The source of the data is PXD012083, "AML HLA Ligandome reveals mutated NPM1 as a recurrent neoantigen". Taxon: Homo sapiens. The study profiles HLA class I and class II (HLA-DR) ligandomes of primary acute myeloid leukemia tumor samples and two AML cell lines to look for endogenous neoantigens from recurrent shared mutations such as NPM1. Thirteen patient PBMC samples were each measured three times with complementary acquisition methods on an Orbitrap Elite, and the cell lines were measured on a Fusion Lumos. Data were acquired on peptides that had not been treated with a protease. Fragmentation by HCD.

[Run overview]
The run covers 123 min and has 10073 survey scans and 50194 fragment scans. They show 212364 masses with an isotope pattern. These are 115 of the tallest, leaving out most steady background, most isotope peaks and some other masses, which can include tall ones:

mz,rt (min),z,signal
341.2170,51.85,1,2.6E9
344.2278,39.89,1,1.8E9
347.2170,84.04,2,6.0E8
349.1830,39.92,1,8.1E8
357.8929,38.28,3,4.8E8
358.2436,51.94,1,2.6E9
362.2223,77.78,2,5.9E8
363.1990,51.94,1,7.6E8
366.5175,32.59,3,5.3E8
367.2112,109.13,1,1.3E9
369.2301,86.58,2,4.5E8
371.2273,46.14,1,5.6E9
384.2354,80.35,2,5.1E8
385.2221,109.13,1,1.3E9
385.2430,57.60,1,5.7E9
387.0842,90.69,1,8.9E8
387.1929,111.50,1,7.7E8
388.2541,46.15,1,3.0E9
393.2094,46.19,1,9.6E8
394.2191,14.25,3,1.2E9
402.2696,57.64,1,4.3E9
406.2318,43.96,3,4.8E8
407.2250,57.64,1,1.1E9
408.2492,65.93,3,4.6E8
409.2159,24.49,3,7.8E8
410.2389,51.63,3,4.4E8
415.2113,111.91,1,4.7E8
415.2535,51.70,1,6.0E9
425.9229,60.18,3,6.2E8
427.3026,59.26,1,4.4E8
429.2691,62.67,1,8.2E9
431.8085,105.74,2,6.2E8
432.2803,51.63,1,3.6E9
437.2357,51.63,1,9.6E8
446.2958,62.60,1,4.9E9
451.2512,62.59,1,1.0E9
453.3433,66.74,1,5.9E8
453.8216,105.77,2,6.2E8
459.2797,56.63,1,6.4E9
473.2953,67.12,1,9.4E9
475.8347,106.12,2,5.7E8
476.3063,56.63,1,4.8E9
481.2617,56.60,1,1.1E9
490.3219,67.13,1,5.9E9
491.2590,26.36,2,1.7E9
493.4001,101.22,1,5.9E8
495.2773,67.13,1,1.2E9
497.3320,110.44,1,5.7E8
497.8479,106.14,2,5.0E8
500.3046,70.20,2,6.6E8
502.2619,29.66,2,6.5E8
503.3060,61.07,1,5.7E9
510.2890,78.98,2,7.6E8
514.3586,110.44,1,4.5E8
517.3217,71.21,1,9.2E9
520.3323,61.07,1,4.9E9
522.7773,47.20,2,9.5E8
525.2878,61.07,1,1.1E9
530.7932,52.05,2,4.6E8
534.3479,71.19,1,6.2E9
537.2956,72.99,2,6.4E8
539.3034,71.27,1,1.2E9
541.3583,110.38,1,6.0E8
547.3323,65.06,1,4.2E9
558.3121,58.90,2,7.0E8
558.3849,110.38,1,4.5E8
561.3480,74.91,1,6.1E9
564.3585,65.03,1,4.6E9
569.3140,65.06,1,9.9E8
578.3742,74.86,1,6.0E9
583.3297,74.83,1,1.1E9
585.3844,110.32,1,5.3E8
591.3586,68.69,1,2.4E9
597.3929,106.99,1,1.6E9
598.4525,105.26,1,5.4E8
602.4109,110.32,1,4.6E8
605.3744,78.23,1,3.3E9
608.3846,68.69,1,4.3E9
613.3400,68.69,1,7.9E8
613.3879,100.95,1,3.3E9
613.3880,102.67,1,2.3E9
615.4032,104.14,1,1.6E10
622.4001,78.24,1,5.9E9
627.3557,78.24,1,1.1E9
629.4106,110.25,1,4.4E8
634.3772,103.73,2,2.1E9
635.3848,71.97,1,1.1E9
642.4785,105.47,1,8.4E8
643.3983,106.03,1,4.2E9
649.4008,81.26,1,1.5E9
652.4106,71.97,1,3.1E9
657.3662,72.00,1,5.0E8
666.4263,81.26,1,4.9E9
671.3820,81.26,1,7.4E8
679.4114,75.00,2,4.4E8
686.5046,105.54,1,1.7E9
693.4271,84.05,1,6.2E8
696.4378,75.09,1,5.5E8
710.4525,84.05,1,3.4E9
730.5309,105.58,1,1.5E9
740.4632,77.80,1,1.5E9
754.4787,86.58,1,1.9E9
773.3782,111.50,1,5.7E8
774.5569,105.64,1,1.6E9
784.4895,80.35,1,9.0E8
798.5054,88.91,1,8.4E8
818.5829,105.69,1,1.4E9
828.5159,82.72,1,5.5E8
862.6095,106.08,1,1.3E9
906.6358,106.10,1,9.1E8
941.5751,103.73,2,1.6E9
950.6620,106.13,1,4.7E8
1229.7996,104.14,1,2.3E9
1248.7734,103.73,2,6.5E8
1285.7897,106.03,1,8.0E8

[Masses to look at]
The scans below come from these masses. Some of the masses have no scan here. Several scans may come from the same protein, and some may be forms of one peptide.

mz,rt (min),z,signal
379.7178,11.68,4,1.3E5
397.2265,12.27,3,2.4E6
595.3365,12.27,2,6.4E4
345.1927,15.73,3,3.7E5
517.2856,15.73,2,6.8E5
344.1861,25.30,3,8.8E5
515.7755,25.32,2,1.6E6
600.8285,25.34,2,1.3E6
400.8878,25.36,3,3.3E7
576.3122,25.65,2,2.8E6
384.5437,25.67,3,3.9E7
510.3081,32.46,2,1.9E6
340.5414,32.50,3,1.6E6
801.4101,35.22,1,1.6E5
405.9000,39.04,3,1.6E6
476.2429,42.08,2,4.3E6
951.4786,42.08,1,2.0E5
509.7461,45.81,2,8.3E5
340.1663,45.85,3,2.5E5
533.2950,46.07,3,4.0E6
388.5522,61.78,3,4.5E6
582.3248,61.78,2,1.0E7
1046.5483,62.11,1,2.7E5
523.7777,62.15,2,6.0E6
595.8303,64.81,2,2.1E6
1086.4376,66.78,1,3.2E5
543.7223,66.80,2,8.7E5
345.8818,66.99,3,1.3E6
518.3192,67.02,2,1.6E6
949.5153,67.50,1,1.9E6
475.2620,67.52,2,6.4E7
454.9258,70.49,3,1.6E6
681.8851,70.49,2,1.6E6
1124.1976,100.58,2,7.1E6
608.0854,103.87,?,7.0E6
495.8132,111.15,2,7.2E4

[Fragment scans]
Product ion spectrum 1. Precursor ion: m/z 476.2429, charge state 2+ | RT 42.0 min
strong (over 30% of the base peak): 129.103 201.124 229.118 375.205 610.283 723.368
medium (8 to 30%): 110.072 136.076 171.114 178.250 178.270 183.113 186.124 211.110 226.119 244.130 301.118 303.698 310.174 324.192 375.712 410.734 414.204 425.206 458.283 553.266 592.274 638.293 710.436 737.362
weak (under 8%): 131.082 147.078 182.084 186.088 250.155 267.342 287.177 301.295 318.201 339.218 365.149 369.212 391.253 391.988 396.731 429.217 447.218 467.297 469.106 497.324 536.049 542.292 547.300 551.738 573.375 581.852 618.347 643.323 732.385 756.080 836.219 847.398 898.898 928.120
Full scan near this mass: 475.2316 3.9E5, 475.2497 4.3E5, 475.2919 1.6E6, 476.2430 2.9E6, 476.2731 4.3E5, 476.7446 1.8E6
Marked peaks: imm Y (136.08); int. IG (171.11); y1 (182.08); int. GGA (186.09); a2 (201.12); b2-18 (211.11); b2 (229.12); int. DK (244.13); y2 (310.17); b3-18 (324.19); y3 (425.21); y5 (553.27); y6-18 (592.27); y6 (610.28); y7 (723.37)
Best candidate: EVIGGADKY (confident)

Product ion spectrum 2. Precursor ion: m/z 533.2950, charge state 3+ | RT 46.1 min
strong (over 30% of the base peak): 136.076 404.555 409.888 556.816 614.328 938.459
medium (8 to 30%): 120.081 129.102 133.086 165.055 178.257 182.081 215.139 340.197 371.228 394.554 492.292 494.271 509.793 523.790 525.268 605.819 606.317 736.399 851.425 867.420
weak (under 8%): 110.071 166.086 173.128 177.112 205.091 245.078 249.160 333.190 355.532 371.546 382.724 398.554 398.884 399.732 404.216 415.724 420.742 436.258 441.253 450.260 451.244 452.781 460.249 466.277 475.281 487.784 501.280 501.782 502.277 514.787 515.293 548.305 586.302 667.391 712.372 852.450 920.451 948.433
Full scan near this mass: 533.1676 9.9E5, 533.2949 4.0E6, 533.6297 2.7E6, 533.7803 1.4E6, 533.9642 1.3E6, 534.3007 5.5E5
Marked peaks: none made
Best candidate: none found

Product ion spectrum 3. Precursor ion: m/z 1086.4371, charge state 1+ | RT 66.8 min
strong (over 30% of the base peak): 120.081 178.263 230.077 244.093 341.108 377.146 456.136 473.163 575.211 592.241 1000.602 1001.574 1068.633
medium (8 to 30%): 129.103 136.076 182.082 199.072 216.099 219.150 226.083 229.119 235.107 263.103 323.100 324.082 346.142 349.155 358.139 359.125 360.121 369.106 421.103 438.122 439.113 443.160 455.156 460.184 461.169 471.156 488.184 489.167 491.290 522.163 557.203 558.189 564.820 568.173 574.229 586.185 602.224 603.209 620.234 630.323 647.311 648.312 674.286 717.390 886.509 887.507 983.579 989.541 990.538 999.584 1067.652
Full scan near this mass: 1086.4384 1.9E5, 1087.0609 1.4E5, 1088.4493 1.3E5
Marked peaks: imm F (120.08); imm Y (136.08); y1 (182.08); a2 (216.10); b2 (244.09); b3 (358.14); int. NDF (377.15); b4-18 (455.16); b4-17 (456.14); b4 (473.16); a5 (592.24); b5-18 (602.22); b5-17 (603.21); b5 (620.23)
Best candidate: NENDFVEGY (fairly confident); or ENNDFSFVD (doubtful)

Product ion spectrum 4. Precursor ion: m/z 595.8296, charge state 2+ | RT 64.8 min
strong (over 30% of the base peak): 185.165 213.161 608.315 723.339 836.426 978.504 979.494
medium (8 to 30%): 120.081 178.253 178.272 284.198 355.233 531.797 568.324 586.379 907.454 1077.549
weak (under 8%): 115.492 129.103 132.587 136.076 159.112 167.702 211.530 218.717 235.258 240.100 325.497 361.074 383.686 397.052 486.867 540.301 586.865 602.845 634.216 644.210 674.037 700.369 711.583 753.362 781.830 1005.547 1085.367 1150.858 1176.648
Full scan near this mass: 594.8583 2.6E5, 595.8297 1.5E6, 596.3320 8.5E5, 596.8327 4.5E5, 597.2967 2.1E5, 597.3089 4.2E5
Marked peaks: imm F (120.08); a2 (185.17); b2 (213.16); b3 (284.20); b4 (355.23); y5 (608.32); y6 (723.34); y7 (836.43); y8 (907.45); y9 (978.50); y10 (1077.55)
Best candidate: IVAALDGTFQR (confident)

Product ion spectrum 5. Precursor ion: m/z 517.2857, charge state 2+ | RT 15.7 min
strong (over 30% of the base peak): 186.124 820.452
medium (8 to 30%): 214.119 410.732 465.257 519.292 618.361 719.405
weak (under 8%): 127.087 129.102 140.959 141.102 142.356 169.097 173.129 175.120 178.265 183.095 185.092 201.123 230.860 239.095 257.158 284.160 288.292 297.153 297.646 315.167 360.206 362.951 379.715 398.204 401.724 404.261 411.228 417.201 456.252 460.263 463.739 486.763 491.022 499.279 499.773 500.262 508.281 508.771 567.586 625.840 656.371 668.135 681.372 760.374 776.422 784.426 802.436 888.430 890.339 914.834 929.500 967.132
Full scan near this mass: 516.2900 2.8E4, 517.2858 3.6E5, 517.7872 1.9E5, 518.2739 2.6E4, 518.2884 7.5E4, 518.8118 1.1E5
Marked peaks: int. VT-28 (173.13); y1 (175.12); a2 (186.12); int. VT (201.12); b2 (214.12); b3-18 (297.15); b3 (315.17); y6^2+ (360.21); b4-18 (398.20); y7-18^2+ (401.72); y3 (404.26); y7^2+ (410.73); int. TTVD (417.20); y8^2+ (460.26); precursor-18^2+ (508.28); precursor-17^2+ (508.77); y4 (519.29); y5 (618.36); y6 (719.41); y7-18 (802.44); y7 (820.45)
Best candidate: NVTTVDTKR (confident)

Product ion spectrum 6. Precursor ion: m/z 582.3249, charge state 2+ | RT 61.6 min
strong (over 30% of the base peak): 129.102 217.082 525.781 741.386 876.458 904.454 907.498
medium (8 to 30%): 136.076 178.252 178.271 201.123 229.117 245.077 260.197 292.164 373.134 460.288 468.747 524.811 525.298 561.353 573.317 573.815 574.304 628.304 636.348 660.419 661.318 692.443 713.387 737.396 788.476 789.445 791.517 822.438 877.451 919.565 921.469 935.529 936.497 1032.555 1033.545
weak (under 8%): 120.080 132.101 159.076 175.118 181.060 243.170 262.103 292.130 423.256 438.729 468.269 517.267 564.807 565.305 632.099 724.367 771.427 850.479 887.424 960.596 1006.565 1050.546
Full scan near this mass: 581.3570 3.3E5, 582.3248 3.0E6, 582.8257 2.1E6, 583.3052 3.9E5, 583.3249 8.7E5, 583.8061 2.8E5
Marked peaks: y1 (132.10); imm Y (136.08); a2 (217.08); y2-17 (243.17); b2 (245.08); y2 (260.20); int. YK (292.16); b3 (373.13); y3 (423.26); y7^2+ (460.29); y8^2+ (524.81); int. RLYK (561.35); precursor-18^2+ (573.32); precursor-17^2+ (573.82); b5 (628.30); y5 (692.44); b6-17 (724.37); b6 (741.39); y6 (791.52); a7 (876.46); b7-17 (887.42); b7 (904.45); y7 (919.57); b8 (1032.56)
Best candidate: DEQVRLYKL (confident)
Another precursor seems to contribute: SAVGLTAYVQR (2+), giving b2 (159.08); y1 (175.12); y4 (565.31); y5 (636.35); y6 (737.40); y7 (850.48); y8 (907.50); y9 (1006.57)

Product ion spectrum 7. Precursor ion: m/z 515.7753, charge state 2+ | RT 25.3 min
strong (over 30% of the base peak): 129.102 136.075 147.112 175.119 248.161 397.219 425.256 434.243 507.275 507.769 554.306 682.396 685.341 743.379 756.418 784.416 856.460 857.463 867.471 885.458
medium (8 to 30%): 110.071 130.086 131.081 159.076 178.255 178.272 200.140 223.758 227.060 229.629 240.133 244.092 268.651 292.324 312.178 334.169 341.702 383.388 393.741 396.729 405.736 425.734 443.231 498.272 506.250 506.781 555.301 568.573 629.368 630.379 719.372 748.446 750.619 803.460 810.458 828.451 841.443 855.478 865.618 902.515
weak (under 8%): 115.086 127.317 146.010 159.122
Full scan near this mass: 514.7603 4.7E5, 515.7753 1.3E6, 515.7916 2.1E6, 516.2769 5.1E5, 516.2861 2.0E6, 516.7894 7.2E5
Marked peaks: imm H (110.07); imm Y (136.08); y1 (175.12); y4-18^2+ (268.65); y2 (312.18); y5^2+ (341.70); y6-18^2+ (396.73); y6-17^2+ (397.22); y6^2+ (405.74); y3 (425.26); y7-17^2+ (425.73); y7^2+ (434.24); y4 (554.31); y5 (682.40); b6 (719.37); y6 (810.46); y7 (867.47)
Best candidate: YGQKEIHR (confident)

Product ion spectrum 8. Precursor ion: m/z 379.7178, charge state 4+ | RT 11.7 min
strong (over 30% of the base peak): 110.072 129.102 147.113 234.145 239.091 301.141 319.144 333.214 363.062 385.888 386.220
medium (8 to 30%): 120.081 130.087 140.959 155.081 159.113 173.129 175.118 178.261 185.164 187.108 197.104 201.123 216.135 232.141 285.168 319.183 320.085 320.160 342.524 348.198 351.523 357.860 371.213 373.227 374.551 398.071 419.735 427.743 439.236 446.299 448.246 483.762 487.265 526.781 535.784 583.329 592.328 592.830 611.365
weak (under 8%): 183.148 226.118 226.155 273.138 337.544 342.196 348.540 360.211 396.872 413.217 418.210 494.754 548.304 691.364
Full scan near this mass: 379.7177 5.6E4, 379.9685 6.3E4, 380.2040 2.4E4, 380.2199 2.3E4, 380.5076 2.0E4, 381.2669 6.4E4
Marked peaks: y1-18 (129.10); y1-17 (130.09); y1 (147.11); y2-18 (216.14); y2 (234.15); b2 (285.17); y3 (333.21); b7^2+ (427.74); y4 (446.30); b9-18^2+ (526.78); b9^2+ (535.78); b10^2+ (592.33); b10^2+ 13C (592.83); b5 (611.37)
Best candidate: RQTPKKDESLVSK (confident)

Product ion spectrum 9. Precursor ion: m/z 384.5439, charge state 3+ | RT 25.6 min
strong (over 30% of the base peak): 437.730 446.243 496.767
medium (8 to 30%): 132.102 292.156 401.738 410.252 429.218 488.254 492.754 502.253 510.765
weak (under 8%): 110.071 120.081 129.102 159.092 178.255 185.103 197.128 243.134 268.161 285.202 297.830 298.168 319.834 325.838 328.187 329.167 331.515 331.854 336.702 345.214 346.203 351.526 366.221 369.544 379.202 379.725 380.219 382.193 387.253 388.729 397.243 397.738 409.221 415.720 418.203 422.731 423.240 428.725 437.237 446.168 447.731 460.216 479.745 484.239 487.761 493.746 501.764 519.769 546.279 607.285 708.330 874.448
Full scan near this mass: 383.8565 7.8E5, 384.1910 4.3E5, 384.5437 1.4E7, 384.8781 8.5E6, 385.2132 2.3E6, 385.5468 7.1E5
Marked peaks: imm F (120.08); y1 (132.10); y2-18 (243.13); b2 (285.20); b5-17^2+ (336.70); b5^2+ (345.21); b6-18^2+ (379.73); b6-17^2+ (380.22); b6^2+ (388.73); b7-18^2+ (437.24); b7-17^2+ (437.73); b7^2+ (446.24); int. TRSD (460.22); b8-18^2+ (501.76); b8-17^2+ (502.25); b8^2+ (510.77); b7-17 (874.45)
Best candidate: KRFTRSDEL (confident)

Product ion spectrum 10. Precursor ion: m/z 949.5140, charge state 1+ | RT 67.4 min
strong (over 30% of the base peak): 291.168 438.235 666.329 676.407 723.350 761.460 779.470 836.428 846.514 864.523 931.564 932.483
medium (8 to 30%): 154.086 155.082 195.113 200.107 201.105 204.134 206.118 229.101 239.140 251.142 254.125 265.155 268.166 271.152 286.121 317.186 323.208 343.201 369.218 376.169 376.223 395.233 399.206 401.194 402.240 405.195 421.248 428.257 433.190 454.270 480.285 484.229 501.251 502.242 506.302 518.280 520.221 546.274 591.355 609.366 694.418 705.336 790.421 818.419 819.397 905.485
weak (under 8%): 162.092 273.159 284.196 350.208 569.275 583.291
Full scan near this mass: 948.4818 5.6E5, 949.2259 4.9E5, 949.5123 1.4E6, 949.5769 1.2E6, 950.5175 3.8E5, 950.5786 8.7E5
Marked peaks: y2 (204.13); int. LGP (268.17); b3 (284.20); int. GPM (286.12); y3 (291.17); int. PMF (376.17); int. LGPM (399.21); int. GPMF (433.19); y4 (438.24); int. PMFSG (520.22); y5 (569.28); y6 (666.33); y7-18 (705.34); y7 (723.35); y8-18 (818.42); y8 (836.43); precursor-17 (932.48)
Best candidate: ILGPMFSGK (confident)

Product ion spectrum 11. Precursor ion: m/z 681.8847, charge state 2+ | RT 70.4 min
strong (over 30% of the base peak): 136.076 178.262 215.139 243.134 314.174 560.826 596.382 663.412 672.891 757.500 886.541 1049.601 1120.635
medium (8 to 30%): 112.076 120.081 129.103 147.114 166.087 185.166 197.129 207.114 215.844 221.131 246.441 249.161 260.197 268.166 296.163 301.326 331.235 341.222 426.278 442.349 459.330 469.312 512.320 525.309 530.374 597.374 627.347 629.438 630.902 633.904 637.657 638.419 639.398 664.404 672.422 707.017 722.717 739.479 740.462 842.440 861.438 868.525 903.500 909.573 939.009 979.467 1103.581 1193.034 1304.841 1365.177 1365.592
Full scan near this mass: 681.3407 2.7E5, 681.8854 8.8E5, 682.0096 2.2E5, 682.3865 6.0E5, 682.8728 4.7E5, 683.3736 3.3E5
Marked peaks: y1-18 (129.10); imm Y (136.08); y1 (147.11); a2 (215.14); b2 (243.13); y2 (260.20); b3-18 (296.16); b3 (314.17); y3 (331.24); y4 (459.33); y9^2+ (525.31); y5 (530.37); y10^2+ (560.83); y6 (629.44); precursor-18^2+ (672.89); y7-17 (740.46); y7 (757.50); y8-18 (868.53); y8 (886.54); y9 (1049.60); b10 (1103.58); y10 (1120.64)
Best candidate: ELAYEQVAKALK (confident)

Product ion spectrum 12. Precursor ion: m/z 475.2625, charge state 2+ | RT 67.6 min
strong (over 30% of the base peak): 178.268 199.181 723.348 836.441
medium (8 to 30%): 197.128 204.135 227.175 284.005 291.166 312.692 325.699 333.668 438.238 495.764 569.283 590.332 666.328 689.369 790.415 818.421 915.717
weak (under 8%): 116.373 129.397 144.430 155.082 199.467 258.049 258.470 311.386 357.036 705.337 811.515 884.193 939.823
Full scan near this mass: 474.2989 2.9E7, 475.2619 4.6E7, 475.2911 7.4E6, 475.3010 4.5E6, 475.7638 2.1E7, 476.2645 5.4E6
The same neutral mass as scan 10, in a different charge state and at about the same time. Recurring here: that scan's y2, y3, y4, y5, y6, y7 and y8.
Marked peaks: int. GP (155.08); a2 (199.18); y2 (204.14); b2 (227.18); y3 (291.17); y6^2+ (333.67); y4 (438.24); y5 (569.28); y6 (666.33); y7-18 (705.34); y7 (723.35); y8-18 (818.42); y8 (836.44)
Best candidate: ILGPMFSGK (confident)

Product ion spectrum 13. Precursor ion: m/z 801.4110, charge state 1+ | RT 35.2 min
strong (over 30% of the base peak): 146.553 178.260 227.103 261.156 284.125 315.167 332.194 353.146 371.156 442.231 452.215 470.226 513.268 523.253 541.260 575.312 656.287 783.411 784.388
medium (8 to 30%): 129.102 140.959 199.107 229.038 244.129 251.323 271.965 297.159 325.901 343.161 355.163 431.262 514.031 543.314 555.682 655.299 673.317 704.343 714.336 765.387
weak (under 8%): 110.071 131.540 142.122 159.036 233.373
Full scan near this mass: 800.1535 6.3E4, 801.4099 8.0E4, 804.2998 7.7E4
Marked peaks: y1-18 (129.10); a2 (199.11); b2 (227.10); int. GSV (244.13); y2 (261.16); b3 (284.13); int. GSVA (315.17); y3 (332.19); a4 (343.16); b4-18 (353.15); b4 (371.16); y4 (431.26); a5 (442.23); b5-18 (452.22); b5 (470.23); a6 (513.27); b6-18 (523.25); b6 (541.26); y6 (575.31); b7 (655.30); precursor-18 (783.41); precursor-17 (784.39)
Best candidate: PEGSVANK (confident)

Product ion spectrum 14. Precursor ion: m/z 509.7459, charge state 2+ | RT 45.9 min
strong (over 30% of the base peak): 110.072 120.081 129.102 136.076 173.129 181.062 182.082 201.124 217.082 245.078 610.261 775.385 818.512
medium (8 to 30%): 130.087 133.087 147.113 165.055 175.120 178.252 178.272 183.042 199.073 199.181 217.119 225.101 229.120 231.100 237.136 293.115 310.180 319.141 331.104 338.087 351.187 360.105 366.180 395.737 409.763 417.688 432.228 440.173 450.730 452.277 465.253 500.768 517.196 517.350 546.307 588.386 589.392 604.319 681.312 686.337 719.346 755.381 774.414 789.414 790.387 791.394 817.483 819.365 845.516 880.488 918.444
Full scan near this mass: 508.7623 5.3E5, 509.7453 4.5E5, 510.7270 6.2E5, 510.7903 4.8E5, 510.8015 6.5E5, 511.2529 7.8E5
Marked peaks: imm H (110.07); imm Y (136.08); y1 (182.08); a2 (217.08); b2 (245.08); y2 (310.18); b3 (360.11); int. DLH (366.18); y4 (546.31); y6 (774.41)
Best candidate: DEDLHVKY (fairly confident)

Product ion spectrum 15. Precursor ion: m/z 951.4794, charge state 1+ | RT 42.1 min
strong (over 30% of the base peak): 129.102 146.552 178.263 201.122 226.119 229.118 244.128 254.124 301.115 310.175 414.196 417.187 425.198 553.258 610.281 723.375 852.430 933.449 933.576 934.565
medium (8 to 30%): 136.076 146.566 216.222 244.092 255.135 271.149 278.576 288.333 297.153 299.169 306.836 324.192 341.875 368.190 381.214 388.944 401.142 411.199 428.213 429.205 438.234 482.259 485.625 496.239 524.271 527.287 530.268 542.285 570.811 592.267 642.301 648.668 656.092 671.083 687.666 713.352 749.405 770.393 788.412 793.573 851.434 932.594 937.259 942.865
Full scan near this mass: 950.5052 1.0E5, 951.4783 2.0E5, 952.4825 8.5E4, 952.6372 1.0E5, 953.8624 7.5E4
Same neutral mass as scan 1, at another charge and at about the same time. Shared peaks include scan 1's b2, y2, y3, y5, y6 and y7.
Marked peaks: imm Y (136.08); a2 (201.12); b2 (229.12); int. GAD (244.09); int. IGGA (299.17); int. GGAD (301.12); y2 (310.18); b4-18 (381.21); y3 (425.20); b5-18 (438.23); y4 (496.24); b6 (527.29); y5 (553.26); y6-18 (592.27); y6 (610.28); b7 (642.30); y7 (723.38); b8 (770.39)
Best candidate: EVIGGADKY (confident)

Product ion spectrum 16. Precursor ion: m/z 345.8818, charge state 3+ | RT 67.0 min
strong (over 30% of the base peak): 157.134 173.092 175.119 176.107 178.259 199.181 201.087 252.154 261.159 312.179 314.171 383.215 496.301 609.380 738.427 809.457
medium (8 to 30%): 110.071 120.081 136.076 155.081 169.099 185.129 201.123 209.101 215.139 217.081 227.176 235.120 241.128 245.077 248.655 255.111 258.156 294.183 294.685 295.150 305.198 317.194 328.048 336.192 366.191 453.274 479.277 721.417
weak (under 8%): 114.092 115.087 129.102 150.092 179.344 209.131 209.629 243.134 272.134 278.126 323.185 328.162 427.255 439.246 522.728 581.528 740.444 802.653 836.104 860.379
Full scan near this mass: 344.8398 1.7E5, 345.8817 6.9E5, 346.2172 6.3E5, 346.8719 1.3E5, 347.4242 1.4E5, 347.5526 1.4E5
Marked peaks: imm H (110.07); int. LA-28 (157.13); int. AE-28 (173.09); y1 (175.12); int. LA (185.13); a2 (199.18); int. AE (201.09); int. AH (209.10); int. EL-28 (215.14); b2 (227.18); int. EL (243.13); y4^2+ (248.66); y2-17 (295.15); y5^2+ (305.20); y2 (312.18); int. LAE (314.17); y3-17 (366.19); y3 (383.22); b4 (427.26); y4-17 (479.28); y4 (496.30); y5 (609.38); y6 (738.43); y7 (809.46)
Best candidate: ILAELLAHR (confident)

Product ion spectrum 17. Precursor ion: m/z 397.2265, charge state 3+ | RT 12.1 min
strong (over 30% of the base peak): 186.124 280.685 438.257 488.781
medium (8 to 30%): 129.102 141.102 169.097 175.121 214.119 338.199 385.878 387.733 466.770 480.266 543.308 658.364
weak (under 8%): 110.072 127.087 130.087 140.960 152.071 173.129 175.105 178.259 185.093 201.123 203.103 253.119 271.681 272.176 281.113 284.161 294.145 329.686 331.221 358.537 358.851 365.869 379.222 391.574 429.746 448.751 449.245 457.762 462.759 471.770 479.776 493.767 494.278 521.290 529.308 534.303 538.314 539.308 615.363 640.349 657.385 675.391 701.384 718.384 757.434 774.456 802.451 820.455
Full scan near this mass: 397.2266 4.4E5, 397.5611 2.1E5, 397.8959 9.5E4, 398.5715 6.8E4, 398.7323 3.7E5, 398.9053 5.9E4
Compared with scan 5, the neutral mass is about 156.10 Da heavier. The peaks in common include that scan's b2 and y1. Shifted by that mass, divided by the ion's charge: scan 5's y4 to 675.39 (y5 here), y5 to 774.46 (y6 here), y6^2+ to 438.26 (y7^2+ here), y7^2+ to 488.78 (y8^2+ here), y8^2+ to 538.31 (y9^2+ here).
Marked peaks: int. VT-28 (173.13); y1 (175.12); int. TT-18 (185.09); a2 (186.12); int. VT (201.12); int. TT (203.10); b2 (214.12); y4-18^2+ (271.68); y4^2+ (280.69); y5-17^2+ (329.69); y2 (331.22); y5^2+ (338.20); y6-17^2+ (379.22); y6^2+ (387.73); y7-17^2+ (429.75); y7^2+ (438.26); y8-18^2+ (479.78); y8-17^2+ (480.27); y8^2+ (488.78); y9-18^2+ (529.31); y9^2+ (538.31); y5-18 (657.39); y5-17 (658.36); y5 (675.39); y6-17 (757.43); y6 (774.46)
Best candidate: NVTTVDTKRR (confident)

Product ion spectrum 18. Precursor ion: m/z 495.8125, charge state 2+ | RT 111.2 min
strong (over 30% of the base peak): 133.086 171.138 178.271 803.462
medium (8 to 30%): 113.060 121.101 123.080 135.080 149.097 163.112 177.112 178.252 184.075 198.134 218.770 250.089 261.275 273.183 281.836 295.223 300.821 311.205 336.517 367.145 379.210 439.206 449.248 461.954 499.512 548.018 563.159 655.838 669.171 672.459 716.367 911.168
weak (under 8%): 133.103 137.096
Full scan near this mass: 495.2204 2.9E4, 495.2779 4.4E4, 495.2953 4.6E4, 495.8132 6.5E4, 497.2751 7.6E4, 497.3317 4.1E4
Marked peaks: none made
Best candidate: unknown

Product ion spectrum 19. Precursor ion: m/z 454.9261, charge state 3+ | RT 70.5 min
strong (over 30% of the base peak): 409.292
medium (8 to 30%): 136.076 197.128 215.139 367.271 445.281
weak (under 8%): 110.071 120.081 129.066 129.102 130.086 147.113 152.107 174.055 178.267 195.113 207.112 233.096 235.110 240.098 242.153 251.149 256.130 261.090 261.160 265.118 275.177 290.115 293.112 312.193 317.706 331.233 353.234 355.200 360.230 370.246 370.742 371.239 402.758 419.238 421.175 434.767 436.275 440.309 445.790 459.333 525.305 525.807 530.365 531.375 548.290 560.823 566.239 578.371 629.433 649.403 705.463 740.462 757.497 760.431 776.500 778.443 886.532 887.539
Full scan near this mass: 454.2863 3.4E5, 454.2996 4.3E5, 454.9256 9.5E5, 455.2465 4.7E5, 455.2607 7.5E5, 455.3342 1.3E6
Same neutral mass as scan 11, at another charge and at about the same time. Shared peaks include that scan's y3, y4, y5, y6, y7, y8, y9^2+ and y10^2+.
Marked peaks: y1-18 (129.10); y1-17 (130.09); imm Y (136.08); y1 (147.11); a2 (215.14); y3 (331.23); y7-17^2+ (370.74); y8-18^2+ (434.77); y4 (459.33); y9^2+ (525.31); y9^2+ 13C (525.81); y5 (530.37); y10^2+ (560.82); y6 (629.43); y7-17 (740.46); y7 (757.50); y8 (886.53); y8 13C (887.54)
Best candidate: ELAYEQVAKALK (confident)

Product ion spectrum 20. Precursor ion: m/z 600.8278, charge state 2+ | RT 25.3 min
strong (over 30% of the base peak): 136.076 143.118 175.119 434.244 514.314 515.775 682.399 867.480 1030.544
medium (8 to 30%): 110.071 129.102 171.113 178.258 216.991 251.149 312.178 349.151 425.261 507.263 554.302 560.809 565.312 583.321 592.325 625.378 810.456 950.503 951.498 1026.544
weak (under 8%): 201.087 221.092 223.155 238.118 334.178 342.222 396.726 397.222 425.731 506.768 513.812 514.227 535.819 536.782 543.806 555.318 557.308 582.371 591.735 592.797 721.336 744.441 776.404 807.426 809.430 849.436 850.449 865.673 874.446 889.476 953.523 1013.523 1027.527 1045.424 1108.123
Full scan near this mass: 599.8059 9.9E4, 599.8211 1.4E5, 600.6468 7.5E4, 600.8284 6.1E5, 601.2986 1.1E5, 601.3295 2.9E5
Compared with scan 7, this peptide measures about 170.11 Da heavier. Recurring here: scan 7's y1, y2, y3, y4, y5, y6, y7 and y7^2+. Moved by the same mass: scan 7's b6 to 889.48 (b8 here).
Marked peaks: imm H (110.07); imm Y (136.08); a2 (143.12); b2 (171.11); y1 (175.12); int. YG (221.09); int. IH-28 (223.16); int. IH (251.15); y2 (312.18); b3 (334.18); int. YGQ (349.15); y6-18^2+ (396.73); y6-17^2+ (397.22); y3 (425.26); y7-17^2+ (425.73); y7^2+ (434.24); y8-18^2+ (506.77); y8-17^2+ (507.26); y8^2+ (515.78); y4 (554.30); y9^2+ (565.31); precursor-17^2+ (592.33); y5 (682.40); b7 (776.40); y6 (810.46); y7-17 (850.45); y7 (867.48); b8 (889.48); y8-17 (1013.52); b9 (1026.54); y8 (1030.54)
Best candidate: AVYGQKEIHR (confident)

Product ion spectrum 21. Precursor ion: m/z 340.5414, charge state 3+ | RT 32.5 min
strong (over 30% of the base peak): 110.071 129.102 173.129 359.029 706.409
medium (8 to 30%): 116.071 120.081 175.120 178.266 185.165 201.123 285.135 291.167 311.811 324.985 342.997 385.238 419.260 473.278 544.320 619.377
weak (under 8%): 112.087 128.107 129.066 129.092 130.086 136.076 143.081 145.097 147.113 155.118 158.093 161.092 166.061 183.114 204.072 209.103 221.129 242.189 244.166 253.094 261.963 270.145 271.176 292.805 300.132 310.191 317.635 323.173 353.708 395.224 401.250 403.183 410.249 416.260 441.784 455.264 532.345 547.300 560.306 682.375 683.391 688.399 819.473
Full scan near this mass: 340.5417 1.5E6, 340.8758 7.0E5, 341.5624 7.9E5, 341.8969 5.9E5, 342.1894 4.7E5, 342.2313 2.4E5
Marked peaks: y1-18 (129.10); y1-17 (130.09); y1 (147.11); a2 (173.13); b2-18 (183.11); b2 (201.12); y3 (291.17); y6^2+ (310.19); y7^2+ (353.71); y4-18 (401.25); y8^2+ (410.25); y4 (419.26); y5 (532.35); y6 (619.38); y7-18 (688.40); y7 (706.41)
Best candidate: TVISSIKGSK (confident)

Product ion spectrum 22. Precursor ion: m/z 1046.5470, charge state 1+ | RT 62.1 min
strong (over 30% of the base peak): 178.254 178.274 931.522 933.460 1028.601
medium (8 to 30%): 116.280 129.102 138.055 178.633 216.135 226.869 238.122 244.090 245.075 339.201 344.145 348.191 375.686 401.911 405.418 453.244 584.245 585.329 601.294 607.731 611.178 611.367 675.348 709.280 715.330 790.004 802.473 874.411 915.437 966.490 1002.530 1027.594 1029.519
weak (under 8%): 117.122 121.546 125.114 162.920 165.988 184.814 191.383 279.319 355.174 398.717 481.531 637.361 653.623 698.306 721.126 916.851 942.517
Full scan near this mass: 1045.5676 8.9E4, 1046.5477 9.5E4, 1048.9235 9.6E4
Marked peaks: b2 (245.08); b3 (344.15); y5-17 (585.33); b5 (601.29); b6-17 (698.31); b6 (715.33); y7 (802.47); b8 (915.44); y8 (931.52); precursor-17 (1029.52)
Best candidate: DEVTRNLSL (confident)

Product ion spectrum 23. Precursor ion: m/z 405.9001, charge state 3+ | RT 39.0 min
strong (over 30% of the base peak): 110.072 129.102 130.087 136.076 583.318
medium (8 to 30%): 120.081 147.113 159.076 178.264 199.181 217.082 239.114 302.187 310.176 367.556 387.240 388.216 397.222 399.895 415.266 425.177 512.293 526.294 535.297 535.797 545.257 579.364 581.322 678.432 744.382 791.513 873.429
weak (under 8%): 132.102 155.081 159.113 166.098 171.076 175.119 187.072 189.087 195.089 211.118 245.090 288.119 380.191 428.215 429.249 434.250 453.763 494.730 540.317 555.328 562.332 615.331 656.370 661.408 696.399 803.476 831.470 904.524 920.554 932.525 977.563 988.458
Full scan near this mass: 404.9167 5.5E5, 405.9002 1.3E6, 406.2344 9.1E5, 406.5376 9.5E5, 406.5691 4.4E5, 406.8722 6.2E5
Marked peaks: imm H (110.07); y1-18 (129.10); y1-17 (130.09); imm Y (136.08); y1 (147.11); int. TG (159.08); int. GE (187.07); a2 (211.12); b2 (239.11); int. TGE (288.12); y2 (310.18); b7-18^2+ (388.22); b7^2+ (397.22); precursor-18^3+ (399.90); b4 (425.18); b8^2+ (453.76); b9-18^2+ (526.29); b9^2+ (535.30); b9^2+ 13C (535.80); y4-17 (562.33); y4 (579.36); y5-17 (661.41); y5 (678.43); y6 (791.51); y7 (920.55); y8 (977.56)
Best candidate: HTGELVRIYK (confident)

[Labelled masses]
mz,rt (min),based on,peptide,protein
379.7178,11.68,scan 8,RQTPKKDESLVSK,NUP35
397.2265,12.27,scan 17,NVTTVDTKRR,CLIC1
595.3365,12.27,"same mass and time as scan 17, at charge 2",NVTTVDTKRR,CLIC1
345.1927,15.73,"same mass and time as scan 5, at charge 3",NVTTVDTKR,CLIC1
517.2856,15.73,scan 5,NVTTVDTKR,CLIC1
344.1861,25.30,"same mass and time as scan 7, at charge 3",YGQKEIHR,G3BP1
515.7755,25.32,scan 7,YGQKEIHR,G3BP1
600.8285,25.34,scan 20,AVYGQKEIHR,G3BP1
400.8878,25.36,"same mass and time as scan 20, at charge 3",AVYGQKEIHR,G3BP1
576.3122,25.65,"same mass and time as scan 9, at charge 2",KRFTRSDEL,SP1 (or a close relative)
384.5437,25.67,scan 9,KRFTRSDEL,SP1 (or a close relative)
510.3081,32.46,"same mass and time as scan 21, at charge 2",TVISSIKGSK,ZNF106
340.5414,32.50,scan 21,TVISSIKGSK,ZNF106
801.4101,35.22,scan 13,PEGSVANK,G3BP1
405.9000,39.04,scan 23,HTGELVRIYK,ZNF106
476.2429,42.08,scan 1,EVIGGADKY,TK1
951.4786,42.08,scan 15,EVIGGADKY,TK1
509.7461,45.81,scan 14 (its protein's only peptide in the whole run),DEDLHVKY,SLC12A4 (rests on one peptide)
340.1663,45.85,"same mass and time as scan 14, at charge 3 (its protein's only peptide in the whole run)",DEDLHVKY,SLC12A4 (rests on one peptide)
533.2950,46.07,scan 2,unknown,-
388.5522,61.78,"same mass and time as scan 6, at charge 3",DEQVRLYKL,LMNB2
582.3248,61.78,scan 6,DEQVRLYKL,LMNB2
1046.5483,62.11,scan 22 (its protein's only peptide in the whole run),DEVTRNLSL,PDP2 (rests on one peptide)
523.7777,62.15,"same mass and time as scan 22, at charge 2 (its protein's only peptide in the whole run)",DEVTRNLSL,PDP2 (rests on one peptide)
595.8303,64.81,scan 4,IVAALDGTFQR,TK1
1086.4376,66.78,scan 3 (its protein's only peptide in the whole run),NENDFVEGY,CSGALNACT2 (rests on one peptide)
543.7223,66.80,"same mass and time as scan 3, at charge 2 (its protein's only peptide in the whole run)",NENDFVEGY,CSGALNACT2 (rests on one peptide)
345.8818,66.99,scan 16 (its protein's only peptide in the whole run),ILAELLAHR,CDK10 (rests on one peptide)
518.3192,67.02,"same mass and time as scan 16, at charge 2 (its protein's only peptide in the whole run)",ILAELLAHR,CDK10 (rests on one peptide)
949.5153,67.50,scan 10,ILGPMFSGK,TK1
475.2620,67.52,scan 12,ILGPMFSGK,TK1
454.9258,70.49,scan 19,ELAYEQVAKALK,CLIC1
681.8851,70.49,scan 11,ELAYEQVAKALK,CLIC1
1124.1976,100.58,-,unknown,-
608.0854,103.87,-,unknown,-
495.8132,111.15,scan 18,unknown,-

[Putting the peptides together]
- Scans 1, 4, 10, 12 and 15: 3 peptides of Thymidine kinase, cytosolic (TK1, P04183). These scans cover residues 24-32, 120-130 and 173-181 of its 234 residues.
- Scans 5, 11, 17 and 19: 3 peptides of Chloride intracellular channel protein 1 (CLIC1, O00299). These scans cover residues 42-51 and 230-241 of its 241 residues.
- Scans 7, 13 and 20: 3 peptides of Ras GTPase-activating protein-binding protein 1 (G3BP1, Q13283). These scans cover residues 54-63 and 116-123 of its 466 residues.
- Scans 21 and 23: 2 peptides of Zinc finger protein 106 (ZNF106, Q9H2Y7). These scans cover residues 1498-1507 and 1728-1737 of its 1883 residues.